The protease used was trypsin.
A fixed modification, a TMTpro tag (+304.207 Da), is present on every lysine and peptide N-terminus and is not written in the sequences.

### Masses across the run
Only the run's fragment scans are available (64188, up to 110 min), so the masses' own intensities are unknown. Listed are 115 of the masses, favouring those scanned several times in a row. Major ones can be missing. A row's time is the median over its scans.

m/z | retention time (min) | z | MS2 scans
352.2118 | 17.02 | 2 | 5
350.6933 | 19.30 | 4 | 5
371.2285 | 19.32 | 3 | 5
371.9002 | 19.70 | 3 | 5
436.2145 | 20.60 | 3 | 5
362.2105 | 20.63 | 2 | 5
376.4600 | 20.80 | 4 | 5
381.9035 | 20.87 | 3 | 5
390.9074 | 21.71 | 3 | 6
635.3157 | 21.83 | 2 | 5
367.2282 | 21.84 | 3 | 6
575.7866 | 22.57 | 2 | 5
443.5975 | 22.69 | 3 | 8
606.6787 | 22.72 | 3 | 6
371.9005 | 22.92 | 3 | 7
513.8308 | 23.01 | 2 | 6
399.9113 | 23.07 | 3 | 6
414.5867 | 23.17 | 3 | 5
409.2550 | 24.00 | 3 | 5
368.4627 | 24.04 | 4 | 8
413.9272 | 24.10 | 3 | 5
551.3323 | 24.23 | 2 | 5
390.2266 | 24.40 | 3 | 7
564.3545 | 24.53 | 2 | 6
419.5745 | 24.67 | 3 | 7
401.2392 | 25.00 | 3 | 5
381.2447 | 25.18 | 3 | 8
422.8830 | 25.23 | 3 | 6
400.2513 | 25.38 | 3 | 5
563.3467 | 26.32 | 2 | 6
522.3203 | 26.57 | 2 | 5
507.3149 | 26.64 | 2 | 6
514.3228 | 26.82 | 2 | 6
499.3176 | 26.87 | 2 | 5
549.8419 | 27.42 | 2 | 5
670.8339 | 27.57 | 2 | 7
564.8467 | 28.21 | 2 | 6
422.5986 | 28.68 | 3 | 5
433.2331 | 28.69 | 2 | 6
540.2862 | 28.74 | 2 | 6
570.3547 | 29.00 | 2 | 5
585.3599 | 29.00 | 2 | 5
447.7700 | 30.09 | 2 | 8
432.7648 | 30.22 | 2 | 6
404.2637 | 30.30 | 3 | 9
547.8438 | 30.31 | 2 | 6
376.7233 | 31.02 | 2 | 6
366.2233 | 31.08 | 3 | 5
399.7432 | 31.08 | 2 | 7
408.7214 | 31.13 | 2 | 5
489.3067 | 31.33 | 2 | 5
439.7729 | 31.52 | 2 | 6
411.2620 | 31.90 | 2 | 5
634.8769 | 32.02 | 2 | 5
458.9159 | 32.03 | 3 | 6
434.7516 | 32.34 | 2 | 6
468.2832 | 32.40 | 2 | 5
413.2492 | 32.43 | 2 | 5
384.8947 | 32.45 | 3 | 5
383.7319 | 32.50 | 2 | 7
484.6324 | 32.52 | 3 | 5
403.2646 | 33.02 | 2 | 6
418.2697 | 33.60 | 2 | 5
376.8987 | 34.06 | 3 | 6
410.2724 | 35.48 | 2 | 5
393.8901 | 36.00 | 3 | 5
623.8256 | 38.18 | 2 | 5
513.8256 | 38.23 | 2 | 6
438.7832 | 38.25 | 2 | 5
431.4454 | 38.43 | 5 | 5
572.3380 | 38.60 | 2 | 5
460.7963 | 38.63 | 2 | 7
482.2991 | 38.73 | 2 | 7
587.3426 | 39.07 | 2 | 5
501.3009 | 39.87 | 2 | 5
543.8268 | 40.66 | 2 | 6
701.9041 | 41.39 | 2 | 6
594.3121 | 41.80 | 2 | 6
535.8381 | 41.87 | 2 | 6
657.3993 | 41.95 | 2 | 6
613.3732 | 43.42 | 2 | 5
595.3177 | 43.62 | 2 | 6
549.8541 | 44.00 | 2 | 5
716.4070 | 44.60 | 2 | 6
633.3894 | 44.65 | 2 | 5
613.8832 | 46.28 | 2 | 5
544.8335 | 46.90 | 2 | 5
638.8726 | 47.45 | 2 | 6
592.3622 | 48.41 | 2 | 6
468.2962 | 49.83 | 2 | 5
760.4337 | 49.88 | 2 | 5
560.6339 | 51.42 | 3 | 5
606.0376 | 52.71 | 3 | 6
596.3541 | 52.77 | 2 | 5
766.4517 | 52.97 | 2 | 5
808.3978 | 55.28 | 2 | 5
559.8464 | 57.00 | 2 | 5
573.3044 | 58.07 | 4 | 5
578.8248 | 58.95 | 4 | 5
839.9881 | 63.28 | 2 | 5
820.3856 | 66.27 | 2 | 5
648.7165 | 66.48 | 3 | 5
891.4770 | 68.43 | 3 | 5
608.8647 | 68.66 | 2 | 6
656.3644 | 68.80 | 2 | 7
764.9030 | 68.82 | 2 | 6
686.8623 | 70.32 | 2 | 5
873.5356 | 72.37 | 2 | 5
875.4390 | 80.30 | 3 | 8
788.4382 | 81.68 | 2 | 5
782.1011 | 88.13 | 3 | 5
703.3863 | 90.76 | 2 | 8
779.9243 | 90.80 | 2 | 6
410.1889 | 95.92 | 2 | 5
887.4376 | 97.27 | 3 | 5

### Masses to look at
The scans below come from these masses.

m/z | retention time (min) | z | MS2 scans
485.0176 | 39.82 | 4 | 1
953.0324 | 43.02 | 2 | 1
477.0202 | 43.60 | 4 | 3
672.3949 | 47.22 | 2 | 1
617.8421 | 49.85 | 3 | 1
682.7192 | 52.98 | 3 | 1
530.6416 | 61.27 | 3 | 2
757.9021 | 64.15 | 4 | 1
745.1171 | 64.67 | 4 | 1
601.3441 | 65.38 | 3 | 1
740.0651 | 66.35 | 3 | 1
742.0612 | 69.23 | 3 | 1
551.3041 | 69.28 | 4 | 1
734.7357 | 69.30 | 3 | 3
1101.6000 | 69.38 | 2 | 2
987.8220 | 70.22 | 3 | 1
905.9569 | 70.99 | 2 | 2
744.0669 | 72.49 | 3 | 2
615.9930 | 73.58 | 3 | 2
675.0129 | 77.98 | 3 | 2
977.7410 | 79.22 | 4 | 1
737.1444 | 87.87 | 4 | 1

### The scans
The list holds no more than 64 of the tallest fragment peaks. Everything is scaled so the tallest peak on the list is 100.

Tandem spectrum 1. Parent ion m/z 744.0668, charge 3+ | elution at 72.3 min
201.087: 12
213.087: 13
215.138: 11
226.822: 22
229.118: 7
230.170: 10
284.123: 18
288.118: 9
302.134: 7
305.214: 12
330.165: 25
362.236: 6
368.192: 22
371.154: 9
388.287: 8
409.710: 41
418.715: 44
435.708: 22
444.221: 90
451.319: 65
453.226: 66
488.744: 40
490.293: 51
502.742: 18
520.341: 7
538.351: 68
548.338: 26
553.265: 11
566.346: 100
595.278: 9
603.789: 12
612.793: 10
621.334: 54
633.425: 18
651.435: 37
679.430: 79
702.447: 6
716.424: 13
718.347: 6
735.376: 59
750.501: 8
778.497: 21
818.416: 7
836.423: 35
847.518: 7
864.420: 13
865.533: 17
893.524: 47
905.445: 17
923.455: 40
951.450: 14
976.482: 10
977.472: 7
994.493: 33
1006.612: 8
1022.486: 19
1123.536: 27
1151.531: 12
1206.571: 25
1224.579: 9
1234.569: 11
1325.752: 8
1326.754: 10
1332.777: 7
Annotated peaks: {"201.087": "int. AE", "215.138": "int. TI", "229.118": "int. ID", "284.123": "int. AET-H2O", "288.118": "int. SAE", "302.134": "int. AET", "305.214": "whole tag", "330.165": "int. TID", "362.236": "b(1)", "451.319": "y(1)", "490.293": "b(2)", "548.338": "y(2)-H2O", "566.346": "y(2)", "621.334": "b(3)", "679.430": "y(3)", "718.347": "b(4)-NH3", "735.376": "b(4)", "778.497": "y(4)", "818.416": "b(5)-H2O", "836.423": "b(5)", "893.524": "y(5)", "905.445": "b(6)-H2O", "923.455": "b(6)", "976.482": "b(7)-H2O", "977.472": "b(7)-NH3", "994.493": "b(7)", "1006.612": "y(6)", "1123.536": "b(8)", "1206.571": "b(9)-H2O", "1224.579": "b(9)"}
Best match: GQMNTSAETIDVLS[+27.9949]K
Reliability: moderate, 80%
Alternative assignments: another sequence or form (very low, 20%)

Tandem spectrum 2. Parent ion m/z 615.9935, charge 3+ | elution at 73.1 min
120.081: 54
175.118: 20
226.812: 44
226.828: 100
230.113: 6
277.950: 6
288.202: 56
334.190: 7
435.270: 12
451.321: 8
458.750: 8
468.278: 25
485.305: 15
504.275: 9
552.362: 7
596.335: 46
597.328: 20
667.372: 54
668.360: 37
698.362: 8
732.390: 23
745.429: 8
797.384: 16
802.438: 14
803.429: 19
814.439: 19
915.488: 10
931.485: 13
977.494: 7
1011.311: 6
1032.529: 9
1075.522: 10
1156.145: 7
Annotated peaks: {"120.081": "imm. F", "175.118": "y(1)", "230.113": "int. TQ", "288.202": "y(2)", "468.278": "b(1)", "504.275": "y(4)", "596.335": "b(2)", "667.372": "b(3)", "732.390": "y(6)", "803.429": "y(7)", "814.439": "b(4)", "915.488": "b(5)", "931.485": "y(8)", "1032.529": "y(9)"}
Best match: YQAFTQADLTN[+0.9840]LR
Reliability: very high, 99%

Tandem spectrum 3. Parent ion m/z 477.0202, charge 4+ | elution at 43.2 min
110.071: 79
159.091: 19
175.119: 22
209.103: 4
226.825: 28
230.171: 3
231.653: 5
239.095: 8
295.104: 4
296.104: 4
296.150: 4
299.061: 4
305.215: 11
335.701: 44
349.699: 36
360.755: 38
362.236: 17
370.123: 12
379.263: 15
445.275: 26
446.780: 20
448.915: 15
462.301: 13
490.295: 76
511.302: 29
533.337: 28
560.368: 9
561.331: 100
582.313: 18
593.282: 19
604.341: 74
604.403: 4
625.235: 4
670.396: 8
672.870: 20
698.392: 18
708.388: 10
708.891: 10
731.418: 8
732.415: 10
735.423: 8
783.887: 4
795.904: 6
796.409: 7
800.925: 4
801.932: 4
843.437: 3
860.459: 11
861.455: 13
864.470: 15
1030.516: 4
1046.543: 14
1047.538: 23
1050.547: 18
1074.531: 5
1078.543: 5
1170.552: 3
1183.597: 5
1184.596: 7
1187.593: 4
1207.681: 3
Annotated peaks: {"110.071": "imm. H", "159.091": "imm. W", "175.119": "y(1)", "209.103": "int. AH", "305.215": "whole tag", "349.699": "b(4)++", "360.755": "y(3)++", "362.236": "b(1)", "446.780": "y(5)++", "448.915": "y(8)+++", "462.301": "a(2)", "490.295": "b(2)", "511.302": "y(6)++", "533.337": "a(3)", "561.331": "b(3)", "593.282": "b(8)++", "604.341": "y(7)++", "670.396": "a(4)", "672.870": "y(8)++", "698.392": "b(4)", "708.388": "y(9)++", "708.891": "y(9)++ isotope", "1207.681": "y(7)"}
Best match: GQAHWEGDIKR
Reliability: very high, 99%

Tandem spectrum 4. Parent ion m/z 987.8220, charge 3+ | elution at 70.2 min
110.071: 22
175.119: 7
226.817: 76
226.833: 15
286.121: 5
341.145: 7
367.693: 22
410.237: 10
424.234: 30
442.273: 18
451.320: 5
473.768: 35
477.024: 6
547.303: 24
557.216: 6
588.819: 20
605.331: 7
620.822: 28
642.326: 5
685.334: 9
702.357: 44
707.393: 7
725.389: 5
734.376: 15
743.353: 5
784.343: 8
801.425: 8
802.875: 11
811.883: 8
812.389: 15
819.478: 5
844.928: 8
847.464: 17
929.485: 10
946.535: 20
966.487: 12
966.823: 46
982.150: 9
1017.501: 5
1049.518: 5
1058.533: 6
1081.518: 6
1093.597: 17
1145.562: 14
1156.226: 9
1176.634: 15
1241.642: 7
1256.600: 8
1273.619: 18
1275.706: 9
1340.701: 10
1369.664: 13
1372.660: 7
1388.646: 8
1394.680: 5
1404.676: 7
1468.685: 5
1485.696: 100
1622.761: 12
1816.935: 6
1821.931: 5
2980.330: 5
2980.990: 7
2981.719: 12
Annotated peaks: {"110.071": "imm. H", "175.119": "y(1)", "286.121": "int. PGM", "341.145": "int. PDQ", "367.693": "b(3)++", "424.234": "b(4)++", "442.273": "b(1)", "473.768": "b(5)++", "547.303": "b(6)++", "557.216": "int. PDQSE", "605.331": "b(2)", "620.822": "b(7)++", "685.334": "y(6)-NH3", "702.357": "y(6)", "734.376": "b(3)", "743.353": "y(13)++", "801.425": "y(7)", "802.875": "y(14)-H2O++", "811.883": "y(14)++", "844.928": "b(11)++", "847.464": "b(4)", "929.485": "y(8)", "946.535": "b(5)", "966.487": "prec-CH4SO+++", "982.150": "prec-NH3+++", "1058.533": "y(9)", "1093.597": "b(6)", "1145.562": "y(10)", "1176.634": "b(7)-CH4SO", "1256.600": "y(11)-NH3", "1273.619": "y(11)", "1275.706": "b(8)-CH4SO", "1388.646": "y(12)", "1468.685": "y(13)-NH3", "1485.696": "y(13)", "1622.761": "y(14)"}
Best match: HYEIVFM[+15.9949]VHPDQSEQVPGMIER
Reliability: very high, 99%

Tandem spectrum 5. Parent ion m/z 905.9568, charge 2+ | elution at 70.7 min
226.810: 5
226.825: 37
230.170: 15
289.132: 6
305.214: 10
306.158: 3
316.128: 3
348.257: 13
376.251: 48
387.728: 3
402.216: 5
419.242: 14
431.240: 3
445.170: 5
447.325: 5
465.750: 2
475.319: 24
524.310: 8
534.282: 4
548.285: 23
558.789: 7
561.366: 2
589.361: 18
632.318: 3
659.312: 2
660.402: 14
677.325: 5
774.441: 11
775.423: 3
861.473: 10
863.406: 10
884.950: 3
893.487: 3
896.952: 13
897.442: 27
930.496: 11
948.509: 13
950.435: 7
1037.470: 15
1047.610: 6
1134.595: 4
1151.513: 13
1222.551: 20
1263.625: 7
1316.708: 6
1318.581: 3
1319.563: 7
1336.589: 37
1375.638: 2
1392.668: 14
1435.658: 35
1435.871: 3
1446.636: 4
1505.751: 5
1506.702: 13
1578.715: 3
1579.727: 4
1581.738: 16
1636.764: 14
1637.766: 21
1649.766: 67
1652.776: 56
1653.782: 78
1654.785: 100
Annotated peaks: {"289.132": "y(2)-NH3", "305.214": "whole tag", "306.158": "y(2)", "316.128": "int. WE", "348.257": "a(1)", "376.251": "b(1)", "402.216": "y(3)-NH3", "419.242": "y(3)", "445.170": "int. WEE", "447.325": "a(2)", "475.319": "b(2)", "548.285": "y(4)", "561.366": "a(3)", "589.361": "b(3)", "659.312": "y(5)-H2O", "660.402": "b(4)", "677.325": "y(5)", "774.441": "b(5)", "861.473": "b(6)", "863.406": "y(6)", "896.952": "prec-H2O++", "897.442": "prec-NH3++", "930.496": "b(7)-H2O", "948.509": "b(7)", "950.435": "y(7)", "1037.470": "y(8)", "1151.513": "y(9)", "1222.551": "y(10)", "1263.625": "b(9)", "1318.581": "y(11)-H2O", "1319.563": "y(11)-NH3", "1336.589": "y(11)", "1375.638": "b(10)-NH3", "1392.668": "b(10)", "1435.658": "y(12)", "1505.751": "b(11)"}
Best match: AVNANSSWEEIMR
Reliability: very high, 99%

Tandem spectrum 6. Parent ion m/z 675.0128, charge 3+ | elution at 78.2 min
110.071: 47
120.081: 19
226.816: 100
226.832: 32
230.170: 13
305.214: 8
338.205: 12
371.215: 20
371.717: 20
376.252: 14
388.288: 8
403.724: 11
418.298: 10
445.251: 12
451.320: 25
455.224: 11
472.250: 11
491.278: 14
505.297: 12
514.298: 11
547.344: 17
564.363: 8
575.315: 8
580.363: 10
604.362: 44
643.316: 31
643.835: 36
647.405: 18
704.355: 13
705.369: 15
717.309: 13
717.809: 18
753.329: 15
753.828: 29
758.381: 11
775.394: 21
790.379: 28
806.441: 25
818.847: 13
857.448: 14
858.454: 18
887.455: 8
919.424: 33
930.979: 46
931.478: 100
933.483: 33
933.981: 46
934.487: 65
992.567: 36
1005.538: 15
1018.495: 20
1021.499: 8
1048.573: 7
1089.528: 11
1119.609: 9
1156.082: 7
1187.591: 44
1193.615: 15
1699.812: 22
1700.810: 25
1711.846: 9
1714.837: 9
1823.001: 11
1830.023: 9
Annotated peaks: {"120.081": "imm. F", "305.214": "whole tag", "418.298": "b(1)", "455.224": "y(4)-NH3", "472.250": "y(4)", "604.362": "b(3)", "643.316": "y(6)", "790.379": "y(7)", "806.441": "b(5)", "919.424": "y(8)", "934.487": "b(6)", "1005.538": "b(7)", "1018.495": "y(9)", "1089.528": "y(10)"}
Best match: LGEAMQAVQ[+0.9840]FGNPAER
Reliability: very high, 99%

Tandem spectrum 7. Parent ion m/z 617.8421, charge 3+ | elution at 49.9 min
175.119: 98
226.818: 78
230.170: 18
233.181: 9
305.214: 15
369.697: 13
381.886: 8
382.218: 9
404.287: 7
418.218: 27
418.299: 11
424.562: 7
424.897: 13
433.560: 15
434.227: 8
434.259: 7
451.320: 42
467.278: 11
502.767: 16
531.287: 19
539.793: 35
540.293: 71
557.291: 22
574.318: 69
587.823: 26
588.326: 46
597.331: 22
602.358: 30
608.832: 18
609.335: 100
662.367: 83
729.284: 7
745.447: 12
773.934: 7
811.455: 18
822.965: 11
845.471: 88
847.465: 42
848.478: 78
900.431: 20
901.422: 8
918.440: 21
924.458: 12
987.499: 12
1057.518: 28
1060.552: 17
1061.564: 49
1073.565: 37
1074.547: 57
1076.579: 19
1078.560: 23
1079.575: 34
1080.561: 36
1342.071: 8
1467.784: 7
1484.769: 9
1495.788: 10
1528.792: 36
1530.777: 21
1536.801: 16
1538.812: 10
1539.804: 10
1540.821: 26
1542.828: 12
Annotated peaks: no assignments
Best match: unknown

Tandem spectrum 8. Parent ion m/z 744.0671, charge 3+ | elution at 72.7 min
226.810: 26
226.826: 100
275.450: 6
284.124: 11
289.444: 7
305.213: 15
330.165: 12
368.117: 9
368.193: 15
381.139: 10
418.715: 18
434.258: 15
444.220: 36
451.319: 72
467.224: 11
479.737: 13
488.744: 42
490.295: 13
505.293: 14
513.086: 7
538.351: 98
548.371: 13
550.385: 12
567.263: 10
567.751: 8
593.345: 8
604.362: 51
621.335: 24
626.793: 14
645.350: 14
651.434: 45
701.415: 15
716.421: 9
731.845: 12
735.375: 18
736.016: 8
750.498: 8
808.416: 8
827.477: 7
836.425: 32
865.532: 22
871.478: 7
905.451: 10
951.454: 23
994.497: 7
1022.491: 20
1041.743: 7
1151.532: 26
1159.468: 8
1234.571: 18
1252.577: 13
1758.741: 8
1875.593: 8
Annotated peaks: {"305.213": "whole tag", "330.165": "int. TID", "451.319": "y(1)", "490.295": "b(2)", "538.351": "y(2)", "593.345": "a(3)", "621.335": "b(3)", "651.434": "y(3)", "735.375": "b(4)", "750.498": "y(4)", "836.425": "b(5)", "865.532": "y(5)", "951.454": "b(6)", "994.497": "a(7)", "1022.491": "b(7)", "1151.532": "b(8)", "1234.571": "b(9)-H2O", "1252.577": "b(9)"}
Best match: GQMNTS[+27.9949]AETIDVLSK
Reliability: high, 90%

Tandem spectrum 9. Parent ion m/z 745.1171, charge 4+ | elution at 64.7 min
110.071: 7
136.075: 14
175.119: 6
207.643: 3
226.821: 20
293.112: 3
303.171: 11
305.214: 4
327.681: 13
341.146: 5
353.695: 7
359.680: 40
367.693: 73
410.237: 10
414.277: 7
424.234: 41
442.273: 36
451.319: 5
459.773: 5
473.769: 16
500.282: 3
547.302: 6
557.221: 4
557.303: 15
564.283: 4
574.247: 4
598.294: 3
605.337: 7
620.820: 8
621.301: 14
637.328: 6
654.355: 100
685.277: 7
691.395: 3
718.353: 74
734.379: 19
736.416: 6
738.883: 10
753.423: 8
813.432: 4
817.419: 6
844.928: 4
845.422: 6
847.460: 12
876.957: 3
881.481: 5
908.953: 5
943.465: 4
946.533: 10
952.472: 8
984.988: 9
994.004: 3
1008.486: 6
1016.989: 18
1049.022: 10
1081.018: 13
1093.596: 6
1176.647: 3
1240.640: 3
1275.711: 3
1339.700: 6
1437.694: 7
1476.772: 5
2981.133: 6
Compared with scan 4, the neutral mass is about 16.00 Da heavier. Recurring here: that scan's b(4)++, b(5), b(5)++, b(6), b(6)++, b(7)++, b(11)++ and y(1). Moved by the same mass: that scan's y(6) to 718.353, y(7) to 817.419.
Annotated peaks: {"110.071": "imm. H", "136.075": "imm. Y", "175.119": "y(1)", "293.112": "int. YE", "303.171": "b(2)++", "305.214": "whole tag", "327.681": "y(6)-CH4SO++", "341.146": "int. PDQ", "359.680": "y(6)++", "367.693": "b(3)++", "414.277": "a(1)", "424.234": "b(4)++", "442.273": "b(1)", "473.769": "b(5)++", "500.282": "y(4)-CH4SO", "547.302": "b(6)++", "557.221": "int. PDQSE", "557.303": "y(5)-CH4SO", "564.283": "y(4)", "605.337": "b(2)", "620.820": "b(7)++", "621.301": "y(5)", "654.355": "y(6)-CH4SO", "685.277": "int. PDQSEQ", "718.353": "y(6)", "734.379": "b(3)", "738.883": "b(9)++", "753.423": "y(7)-CH4SO", "817.419": "y(7)", "844.928": "b(11)++", "845.422": "b(11)++ isotope", "847.460": "b(4)", "881.481": "y(8)-CH4SO", "908.953": "b(12)++", "943.465": "b(13)-H2O++", "946.533": "b(5)", "952.472": "b(13)++", "1008.486": "b(14)-NH3++", "1016.989": "b(14)++", "1081.018": "b(15)++", "1093.596": "b(6)", "1240.640": "b(7)", "1275.711": "b(8)-CH4SO", "1339.700": "b(8)", "1437.694": "y(13)-CH4SO", "1476.772": "b(9)"}
Best match: HYEIVFM[+15.9949]VHPDQSEQVPGM[+15.9949]IER
Reliability: very high, 99%

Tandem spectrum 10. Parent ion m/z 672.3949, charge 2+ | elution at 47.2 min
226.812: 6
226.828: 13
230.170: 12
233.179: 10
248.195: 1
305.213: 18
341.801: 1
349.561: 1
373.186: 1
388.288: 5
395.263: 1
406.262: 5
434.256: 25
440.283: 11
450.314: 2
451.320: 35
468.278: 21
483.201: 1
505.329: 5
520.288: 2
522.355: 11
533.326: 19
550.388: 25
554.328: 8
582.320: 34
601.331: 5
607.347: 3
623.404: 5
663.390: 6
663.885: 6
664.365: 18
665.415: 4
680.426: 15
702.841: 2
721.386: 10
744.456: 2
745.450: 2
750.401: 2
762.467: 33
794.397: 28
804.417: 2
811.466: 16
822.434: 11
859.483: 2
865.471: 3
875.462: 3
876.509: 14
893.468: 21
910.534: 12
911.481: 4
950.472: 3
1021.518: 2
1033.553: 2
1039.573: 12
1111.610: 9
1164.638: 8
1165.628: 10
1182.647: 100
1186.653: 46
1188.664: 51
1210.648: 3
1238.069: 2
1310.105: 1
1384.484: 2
Annotated peaks: {"305.213": "whole tag", "406.262": "a(1)", "434.256": "b(1)", "451.320": "y(1)", "505.329": "a(2)", "522.355": "y(2)", "533.326": "b(2)", "623.404": "y(3)", "663.390": "prec-H2O++", "663.885": "prec-NH3++", "664.365": "b(3)", "680.426": "y(4)", "721.386": "b(4)", "804.417": "b(5)-H2O", "811.466": "y(5)", "822.434": "b(5)", "865.471": "a(6)", "875.462": "b(6)-H2O", "893.468": "b(6)", "910.534": "y(6)"}
Best match: EVMGTAK
Reliability: very high, 99%

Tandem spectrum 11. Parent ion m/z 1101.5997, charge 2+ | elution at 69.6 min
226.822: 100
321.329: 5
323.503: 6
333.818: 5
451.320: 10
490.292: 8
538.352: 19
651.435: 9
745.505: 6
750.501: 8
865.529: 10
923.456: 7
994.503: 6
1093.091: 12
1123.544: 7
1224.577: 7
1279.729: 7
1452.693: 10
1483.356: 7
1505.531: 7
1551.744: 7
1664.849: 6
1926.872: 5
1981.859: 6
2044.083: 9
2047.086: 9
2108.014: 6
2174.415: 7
Against scan 8, this peptide measures about 27.99 Da lighter. Recurring here: that scan's b(2), y(1), y(2), y(3), y(4) and y(5). Shifted by that mass: that scan's b(6) to 923.456, b(7) to 994.503, b(8) to 1123.544, b(9) to 1224.577.
Annotated peaks: {"451.320": "y(1)", "490.292": "b(2)", "538.352": "y(2)", "651.435": "y(3)", "750.501": "y(4)", "865.529": "y(5)", "923.456": "b(6)", "994.503": "b(7)", "1093.091": "prec-NH3++", "1123.544": "b(8)", "1224.577": "b(9)", "1279.729": "y(9)", "1452.693": "b(11)", "1551.744": "b(12)", "1664.849": "b(13)"}
Best match: GQMNTSAETIDVLSK
Reliability: very high, 99%

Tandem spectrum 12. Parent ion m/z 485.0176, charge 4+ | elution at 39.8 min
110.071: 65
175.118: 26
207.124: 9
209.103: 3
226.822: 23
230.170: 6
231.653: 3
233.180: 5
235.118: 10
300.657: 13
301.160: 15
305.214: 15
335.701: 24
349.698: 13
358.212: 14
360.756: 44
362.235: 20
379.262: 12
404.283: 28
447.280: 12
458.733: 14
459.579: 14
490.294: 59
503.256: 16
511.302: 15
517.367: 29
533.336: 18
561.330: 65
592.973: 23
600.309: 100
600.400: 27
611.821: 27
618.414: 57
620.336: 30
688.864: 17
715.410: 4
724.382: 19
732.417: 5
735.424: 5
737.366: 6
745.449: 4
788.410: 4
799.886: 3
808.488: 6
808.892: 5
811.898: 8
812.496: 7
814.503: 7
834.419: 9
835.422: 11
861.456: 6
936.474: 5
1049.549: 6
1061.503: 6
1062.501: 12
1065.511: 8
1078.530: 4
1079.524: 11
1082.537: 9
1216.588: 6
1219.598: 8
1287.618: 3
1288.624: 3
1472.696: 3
Against scan 3, this peptide measures about 31.99 Da heavier. Recurring here: scan 3's b(1), b(2), b(3), b(4)++, y(1), y(3)++ and y(6)++. Moved by the same mass, divided by the ion's charge: that scan's y(7)++ to 620.336, y(8)++ to 688.864, y(8)+++ to 459.579, y(9)++ to 724.382.
Annotated peaks: {"110.071": "imm. H", "175.118": "y(1)", "209.103": "int. AH", "305.214": "whole tag", "349.698": "b(4)++", "360.756": "y(3)++", "362.235": "b(1)", "458.733": "b(5)++", "459.579": "y(8)+++", "490.294": "b(2)", "511.302": "y(6)++", "533.336": "a(3)", "561.330": "b(3)", "611.821": "y(7)-NH3++", "620.336": "y(7)++", "688.864": "y(8)++", "724.382": "y(9)++", "788.410": "y(10)++"}
Best match: GQAHW[+31.9898]EGDIKR
Reliability: high, 90%

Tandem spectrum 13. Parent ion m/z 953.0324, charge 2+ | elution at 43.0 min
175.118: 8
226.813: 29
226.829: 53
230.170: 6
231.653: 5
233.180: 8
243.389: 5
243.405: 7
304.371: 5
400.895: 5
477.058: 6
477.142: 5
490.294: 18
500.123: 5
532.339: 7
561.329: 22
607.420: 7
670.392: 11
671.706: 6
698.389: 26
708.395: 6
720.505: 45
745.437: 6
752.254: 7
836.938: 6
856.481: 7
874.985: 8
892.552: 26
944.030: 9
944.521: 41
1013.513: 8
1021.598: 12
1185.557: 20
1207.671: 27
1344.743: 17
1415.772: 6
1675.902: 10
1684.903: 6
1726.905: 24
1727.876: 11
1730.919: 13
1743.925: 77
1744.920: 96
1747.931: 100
The same neutral mass as scan 3, at another charge and at about the same time. Shared peaks include scan 3's b(2), b(3), b(4), y(1), y(7) and y(9)++.
Annotated peaks: {"175.118": "y(1)", "490.294": "b(2)", "561.329": "b(3)", "607.420": "y(2)", "670.392": "a(4)", "698.389": "b(4)", "708.395": "y(9)++", "720.505": "y(3)", "892.552": "y(5)", "944.030": "prec-H2O++", "944.521": "prec-NH3++", "1013.513": "b(6)", "1021.598": "y(6)", "1185.557": "b(8)", "1207.671": "y(7)", "1344.743": "y(8)", "1415.772": "y(9)"}
Best match: GQAHWEGDIKR
Reliability: very high, 99%

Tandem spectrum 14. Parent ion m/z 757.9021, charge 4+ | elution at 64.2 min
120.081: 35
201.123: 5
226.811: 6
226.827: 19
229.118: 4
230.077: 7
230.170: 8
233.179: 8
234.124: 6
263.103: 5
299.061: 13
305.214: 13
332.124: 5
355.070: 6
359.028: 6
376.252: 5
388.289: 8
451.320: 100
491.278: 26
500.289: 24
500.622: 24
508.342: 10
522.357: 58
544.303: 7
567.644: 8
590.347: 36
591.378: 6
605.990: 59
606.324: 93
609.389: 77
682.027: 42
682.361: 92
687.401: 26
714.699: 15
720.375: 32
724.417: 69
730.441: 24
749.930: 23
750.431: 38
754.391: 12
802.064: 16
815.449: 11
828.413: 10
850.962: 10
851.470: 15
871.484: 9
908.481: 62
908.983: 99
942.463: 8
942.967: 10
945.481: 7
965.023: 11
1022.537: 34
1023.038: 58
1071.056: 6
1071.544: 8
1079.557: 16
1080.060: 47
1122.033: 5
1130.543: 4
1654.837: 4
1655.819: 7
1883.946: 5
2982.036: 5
Annotated peaks: {"120.081": "imm. F", "201.123": "int. DL-CO", "229.118": "int. DL", "230.077": "int. DN", "263.103": "int. FD", "305.214": "whole tag", "451.320": "y(1)", "500.289": "b(7)+++", "500.622": "b(7)+++ isotope", "522.357": "y(2)", "567.644": "b(9)+++", "591.378": "y(3)-H2O", "605.990": "b(10)+++", "606.324": "b(10)+++ isotope", "609.389": "y(3)", "682.027": "b(12)+++", "682.361": "b(12)+++ isotope", "724.417": "y(4)", "749.930": "b(7)++", "750.431": "b(7)++ isotope", "815.449": "b(8)++", "850.962": "b(9)++", "851.470": "b(9)++ isotope", "871.484": "y(5)", "908.481": "b(10)++", "908.983": "b(10)++ isotope", "965.023": "b(11)++", "1022.537": "b(12)++", "1023.038": "b(12)++ isotope", "1079.557": "b(13)++"}
Best match: KYRPETDMADLDNFDSAK
Reliability: very high, 99%

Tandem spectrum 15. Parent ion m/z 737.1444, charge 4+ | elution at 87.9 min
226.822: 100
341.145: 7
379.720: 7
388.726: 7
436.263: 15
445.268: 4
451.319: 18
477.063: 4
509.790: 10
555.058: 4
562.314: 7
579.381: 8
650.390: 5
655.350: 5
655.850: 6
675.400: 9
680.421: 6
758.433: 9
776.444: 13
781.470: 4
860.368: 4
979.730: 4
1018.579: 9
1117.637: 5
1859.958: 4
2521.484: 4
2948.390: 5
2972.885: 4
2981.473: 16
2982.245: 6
Annotated peaks: {"341.145": "int. DPQ", "451.319": "y(1)", "562.314": "b(3)", "579.381": "y(2)", "655.350": "y(9)++", "655.850": "y(9)++ isotope", "675.400": "b(4)", "680.421": "y(3)", "758.433": "b(5)-H2O", "776.444": "b(5)", "781.470": "y(4)", "1018.579": "b(7)", "1117.637": "b(8)"}
Best match: DAALTLEVISGFDPQDSTTTQK
Reliability: high, 90%

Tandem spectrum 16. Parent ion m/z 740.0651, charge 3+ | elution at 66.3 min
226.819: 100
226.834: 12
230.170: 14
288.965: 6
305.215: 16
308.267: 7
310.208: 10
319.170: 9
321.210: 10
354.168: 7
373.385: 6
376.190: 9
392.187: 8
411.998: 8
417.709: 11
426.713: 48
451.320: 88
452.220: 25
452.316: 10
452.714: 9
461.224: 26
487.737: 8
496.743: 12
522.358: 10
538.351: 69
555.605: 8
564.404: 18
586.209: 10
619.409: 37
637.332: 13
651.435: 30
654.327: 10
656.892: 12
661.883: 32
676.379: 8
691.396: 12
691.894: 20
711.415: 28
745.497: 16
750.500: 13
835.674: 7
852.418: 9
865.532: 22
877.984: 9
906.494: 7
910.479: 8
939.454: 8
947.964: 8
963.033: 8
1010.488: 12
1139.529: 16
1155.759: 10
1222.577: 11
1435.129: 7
Relative to scan 11, this peptide measures about 15.99 Da heavier. The peaks in common include scan 11's y(1), y(2), y(3), y(4) and y(5). Moved by the same mass: scan 11's b(6) to 939.454, b(7) to 1010.488, b(8) to 1139.529.
Annotated peaks: {"305.215": "whole tag", "451.320": "y(1)", "538.351": "y(2)", "637.332": "b(3)", "651.435": "y(3)", "750.500": "y(4)", "852.418": "b(5)", "865.532": "y(5)", "939.454": "b(6)", "1010.488": "b(7)", "1139.529": "b(8)", "1222.577": "b(9)-H2O"}
Best match: GQM[+15.9949]NTSAETIDVLSK
Reliability: very high, 99%

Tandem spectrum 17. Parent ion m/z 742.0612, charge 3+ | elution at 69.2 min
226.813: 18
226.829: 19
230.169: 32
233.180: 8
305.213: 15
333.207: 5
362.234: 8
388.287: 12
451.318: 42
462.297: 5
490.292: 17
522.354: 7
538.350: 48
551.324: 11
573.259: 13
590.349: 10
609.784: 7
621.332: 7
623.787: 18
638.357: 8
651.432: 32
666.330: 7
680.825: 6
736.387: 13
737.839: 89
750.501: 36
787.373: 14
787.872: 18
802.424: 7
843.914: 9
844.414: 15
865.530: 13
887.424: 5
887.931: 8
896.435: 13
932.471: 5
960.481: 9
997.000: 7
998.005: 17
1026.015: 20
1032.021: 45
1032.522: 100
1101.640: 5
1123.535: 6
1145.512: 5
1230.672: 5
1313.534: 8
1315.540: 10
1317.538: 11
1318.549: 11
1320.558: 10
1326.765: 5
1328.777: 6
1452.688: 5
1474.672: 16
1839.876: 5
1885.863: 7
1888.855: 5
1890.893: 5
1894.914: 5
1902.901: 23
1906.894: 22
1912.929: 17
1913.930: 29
Annotated peaks: no assignments
Best match: not identified

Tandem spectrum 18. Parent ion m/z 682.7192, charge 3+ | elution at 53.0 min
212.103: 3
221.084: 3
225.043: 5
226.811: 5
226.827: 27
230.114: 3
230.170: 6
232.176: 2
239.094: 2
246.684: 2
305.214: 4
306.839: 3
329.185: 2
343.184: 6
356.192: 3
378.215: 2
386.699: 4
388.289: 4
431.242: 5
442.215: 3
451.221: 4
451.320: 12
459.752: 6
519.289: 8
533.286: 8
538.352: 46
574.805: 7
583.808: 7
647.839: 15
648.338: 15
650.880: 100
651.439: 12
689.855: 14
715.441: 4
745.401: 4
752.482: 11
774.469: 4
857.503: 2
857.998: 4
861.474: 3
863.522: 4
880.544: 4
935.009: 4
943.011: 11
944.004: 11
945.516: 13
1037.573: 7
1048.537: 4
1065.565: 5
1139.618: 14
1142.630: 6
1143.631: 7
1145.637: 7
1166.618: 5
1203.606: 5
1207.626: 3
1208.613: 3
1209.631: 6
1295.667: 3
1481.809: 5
Annotated peaks: {"305.214": "whole tag", "431.242": "b(5)++", "451.320": "y(1)", "459.752": "b(6)++", "533.286": "b(7)++", "538.352": "y(2)", "574.805": "b(8)-H2O++", "583.808": "b(8)++", "647.839": "b(9)++", "648.338": "b(9)++ isotope", "651.439": "y(3)", "689.855": "b(10)-NH3++", "752.482": "y(4)", "861.474": "b(5)", "863.522": "y(5)-NH3", "880.544": "y(5)", "1037.573": "a(7)", "1048.537": "b(7)-NH3", "1065.565": "b(7)", "1166.618": "b(8)"}
Best match: RAAEEGFTQTISK
Reliability: very high, 99%

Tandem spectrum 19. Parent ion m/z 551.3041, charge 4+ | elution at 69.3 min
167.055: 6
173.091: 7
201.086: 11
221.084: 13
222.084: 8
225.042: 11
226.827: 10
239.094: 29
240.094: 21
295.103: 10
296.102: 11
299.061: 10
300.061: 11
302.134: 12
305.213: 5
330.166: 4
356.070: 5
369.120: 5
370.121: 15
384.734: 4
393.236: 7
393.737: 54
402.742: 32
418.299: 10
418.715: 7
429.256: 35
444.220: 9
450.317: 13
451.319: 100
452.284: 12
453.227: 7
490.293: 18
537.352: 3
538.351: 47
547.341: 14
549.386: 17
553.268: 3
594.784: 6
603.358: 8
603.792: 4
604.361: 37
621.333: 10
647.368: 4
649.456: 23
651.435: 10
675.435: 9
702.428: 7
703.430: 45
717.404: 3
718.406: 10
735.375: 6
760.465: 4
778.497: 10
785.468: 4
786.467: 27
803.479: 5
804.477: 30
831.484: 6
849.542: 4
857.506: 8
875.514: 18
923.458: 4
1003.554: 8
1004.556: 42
The same neutral mass as scan 11, at another charge and at about the same time. The peaks in common include that scan's b(2), b(6), y(1), y(2) and y(3).
Annotated peaks: {"302.134": "int. AET", "305.213": "whole tag", "330.166": "int. TID", "451.319": "y(1)", "490.293": "b(2)", "538.351": "y(2)", "621.333": "b(3)", "651.435": "y(3)", "735.375": "b(4)", "923.458": "b(6)"}
Best match: GQMNTSAETIDVLSK
Reliability: very high, 99%
Likely also present: LEGVTAEVVK [z=3] - b(2) 547.341, b(3) 604.361, y(3) 649.456, b(4) 703.430, y(4) 778.497, b(5) 804.477, b(6) 875.514, b(7) 1004.556

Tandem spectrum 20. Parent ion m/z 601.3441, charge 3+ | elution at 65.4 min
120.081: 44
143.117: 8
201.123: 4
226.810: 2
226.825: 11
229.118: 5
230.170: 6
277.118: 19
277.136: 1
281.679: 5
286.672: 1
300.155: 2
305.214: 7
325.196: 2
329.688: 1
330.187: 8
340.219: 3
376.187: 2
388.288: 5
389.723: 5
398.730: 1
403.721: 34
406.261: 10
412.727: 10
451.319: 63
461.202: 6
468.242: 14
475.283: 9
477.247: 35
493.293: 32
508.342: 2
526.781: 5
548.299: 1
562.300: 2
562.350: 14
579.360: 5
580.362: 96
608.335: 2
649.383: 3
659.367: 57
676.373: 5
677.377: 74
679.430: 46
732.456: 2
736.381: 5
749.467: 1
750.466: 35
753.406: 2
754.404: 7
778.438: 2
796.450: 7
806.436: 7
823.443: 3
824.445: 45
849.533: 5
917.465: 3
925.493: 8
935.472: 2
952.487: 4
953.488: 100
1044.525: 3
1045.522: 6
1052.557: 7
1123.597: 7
Annotated peaks: {"120.081": "imm. F", "201.123": "int. EV-CO", "229.118": "int. EV", "277.118": "int. FE", "281.679": "y(2)-H2O++", "300.155": "int. EVA", "305.214": "whole tag", "340.219": "y(3)++", "376.187": "int. FEV", "406.261": "b(1)", "451.319": "y(1)", "461.202": "int. PSFE", "475.283": "b(2)-H2O", "493.293": "b(2)", "562.350": "a(3)", "580.362": "y(2)", "649.383": "a(4)", "659.367": "b(4)-H2O", "677.377": "b(4)", "679.430": "y(3)", "732.456": "y(4)-H2O", "750.466": "y(4)", "796.450": "a(5)", "806.436": "b(5)-H2O", "824.445": "b(5)", "849.533": "y(5)", "925.493": "a(6)", "935.472": "b(6)-H2O", "953.488": "b(6)", "1052.557": "b(7)", "1123.597": "b(8)"}
Best match: TSPSFEVAVEK
Reliability: very high, 99%

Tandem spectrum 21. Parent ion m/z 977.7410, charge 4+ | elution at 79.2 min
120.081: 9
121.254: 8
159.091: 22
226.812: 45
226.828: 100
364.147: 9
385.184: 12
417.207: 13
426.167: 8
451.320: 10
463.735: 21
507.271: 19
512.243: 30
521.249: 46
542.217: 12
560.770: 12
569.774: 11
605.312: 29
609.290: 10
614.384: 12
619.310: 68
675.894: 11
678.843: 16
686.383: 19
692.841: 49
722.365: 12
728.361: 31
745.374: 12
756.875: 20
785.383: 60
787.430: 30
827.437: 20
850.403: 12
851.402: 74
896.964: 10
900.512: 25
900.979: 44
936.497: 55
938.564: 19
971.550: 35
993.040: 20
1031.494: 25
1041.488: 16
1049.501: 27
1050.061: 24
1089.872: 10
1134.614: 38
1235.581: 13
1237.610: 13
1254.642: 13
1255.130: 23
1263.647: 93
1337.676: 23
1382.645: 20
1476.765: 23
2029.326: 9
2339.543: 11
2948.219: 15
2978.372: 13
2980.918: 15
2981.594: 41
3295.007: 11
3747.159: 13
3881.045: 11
Annotated peaks: {"120.081": "imm. F", "159.091": "imm. W", "385.184": "int. PTW", "451.320": "y(1)", "507.271": "b(2)", "542.217": "int. PDSQN", "614.384": "y(2)", "675.894": "y(9)++", "722.365": "b(4)", "827.437": "y(12)++", "851.402": "b(5)", "900.979": "y(13)++", "936.497": "y(14)++", "938.564": "y(5)", "993.040": "y(15)++", "1031.494": "b(7)-H2O", "1049.501": "b(7)", "1050.061": "y(16)++", "1235.581": "b(8)", "1254.642": "y(20)-H2O++", "1255.130": "y(20)-NH3++", "1263.647": "y(20)++", "1382.645": "b(9)"}
Best match: SN[+0.9840]NTEPTWFPDSQNLAFTSDQAGRPQVYK
Reliability: high, 95%

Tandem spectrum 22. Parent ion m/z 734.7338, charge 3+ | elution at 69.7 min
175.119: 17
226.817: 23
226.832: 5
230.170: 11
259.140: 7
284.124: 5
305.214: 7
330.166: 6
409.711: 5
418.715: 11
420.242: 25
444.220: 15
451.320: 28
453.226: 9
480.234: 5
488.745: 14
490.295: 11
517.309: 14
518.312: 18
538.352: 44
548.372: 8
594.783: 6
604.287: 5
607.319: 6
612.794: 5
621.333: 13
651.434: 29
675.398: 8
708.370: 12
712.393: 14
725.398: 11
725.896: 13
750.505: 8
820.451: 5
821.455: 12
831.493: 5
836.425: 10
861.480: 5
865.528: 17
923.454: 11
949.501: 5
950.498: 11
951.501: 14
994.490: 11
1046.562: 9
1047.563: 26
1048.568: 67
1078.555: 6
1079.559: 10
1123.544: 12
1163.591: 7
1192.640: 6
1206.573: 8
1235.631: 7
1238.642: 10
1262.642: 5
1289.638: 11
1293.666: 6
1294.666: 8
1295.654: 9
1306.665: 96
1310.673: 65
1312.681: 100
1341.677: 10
Same neutral mass as scan 11, at another charge and at about the same time. The peaks in common include scan 11's b(6), b(7), b(8), y(1), y(2), y(3), y(4) and y(5).
Annotated peaks: {"305.214": "whole tag", "330.166": "int. TID", "451.320": "y(1)", "490.295": "b(2)", "538.352": "y(2)", "621.333": "b(3)", "651.434": "y(3)", "725.896": "y(11)-NH3++", "750.505": "y(4)", "836.425": "b(5)", "865.528": "y(5)", "923.454": "b(6)", "994.490": "b(7)", "1123.544": "b(8)", "1206.573": "b(9)-H2O"}
Best match: GQMNTSAETIDVLSK
Reliability: very high, 99%
Likely also present: DWTIEQITR [z=2] - y(1) 175.119, y(4) 517.309, b(4) 820.451, b(5) 949.501, y(8) 1046.562

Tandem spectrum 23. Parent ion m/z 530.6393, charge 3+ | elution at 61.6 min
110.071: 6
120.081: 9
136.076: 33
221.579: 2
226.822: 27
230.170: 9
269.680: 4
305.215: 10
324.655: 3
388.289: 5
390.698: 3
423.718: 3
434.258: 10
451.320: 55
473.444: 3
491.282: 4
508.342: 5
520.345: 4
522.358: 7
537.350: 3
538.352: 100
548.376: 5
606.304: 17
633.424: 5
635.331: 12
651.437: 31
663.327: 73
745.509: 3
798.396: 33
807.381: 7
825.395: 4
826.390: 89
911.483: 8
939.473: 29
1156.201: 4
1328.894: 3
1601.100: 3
Annotated peaks: {"136.076": "imm. Y", "269.680": "y(2)++", "305.215": "whole tag", "434.258": "b(1)", "451.320": "y(1)", "491.282": "b(2)", "520.345": "y(2)-H2O", "538.352": "y(2)", "606.304": "b(3)", "633.424": "y(3)-H2O", "635.331": "a(4)", "651.437": "y(3)", "663.327": "b(4)", "798.396": "a(5)", "826.390": "b(5)", "911.483": "a(6)", "939.473": "b(6)"}
Best match: EGN[+0.9840]GYLLSK
Reliability: very high, 99%

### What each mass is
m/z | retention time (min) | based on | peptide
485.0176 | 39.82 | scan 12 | GQAHW[+31.9898]EGDIKR
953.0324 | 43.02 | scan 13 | GQAHWEGDIKR
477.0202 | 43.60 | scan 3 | GQAHWEGDIKR
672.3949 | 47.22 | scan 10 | EVMGTAK
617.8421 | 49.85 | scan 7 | unlabelled
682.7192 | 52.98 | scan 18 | RAAEEGFTQTISK
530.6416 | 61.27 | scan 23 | EGN[+0.9840]GYLLSK
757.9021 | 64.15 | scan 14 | KYRPETDMADLDNFDSAK
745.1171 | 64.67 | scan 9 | HYEIVFM[+15.9949]VHPDQSEQVPGM[+15.9949]IER
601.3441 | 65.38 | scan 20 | TSPSFEVAVEK
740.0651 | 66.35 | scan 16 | GQM[+15.9949]NTSAETIDVLSK
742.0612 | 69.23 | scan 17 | unlabelled
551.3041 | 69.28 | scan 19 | GQMNTSAETIDVLSK
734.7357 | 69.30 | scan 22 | GQMNTSAETIDVLSK
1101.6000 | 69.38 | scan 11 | GQMNTSAETIDVLSK
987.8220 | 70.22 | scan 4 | HYEIVFM[+15.9949]VHPDQSEQVPGMIER
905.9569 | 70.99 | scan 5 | AVNANSSWEEIMR
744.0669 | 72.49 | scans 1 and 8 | GQMNTS[+27.9949]AETIDVLSK
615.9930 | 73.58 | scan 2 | YQAFTQADLTN[+0.9840]LR
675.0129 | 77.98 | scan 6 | LGEAMQAVQ[+0.9840]FGNPAER
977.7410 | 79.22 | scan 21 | SN[+0.9840]NTEPTWFPDSQNLAFTSDQAGRPQVYK
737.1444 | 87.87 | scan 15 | DAALTLEVISGFDPQDSTTTQK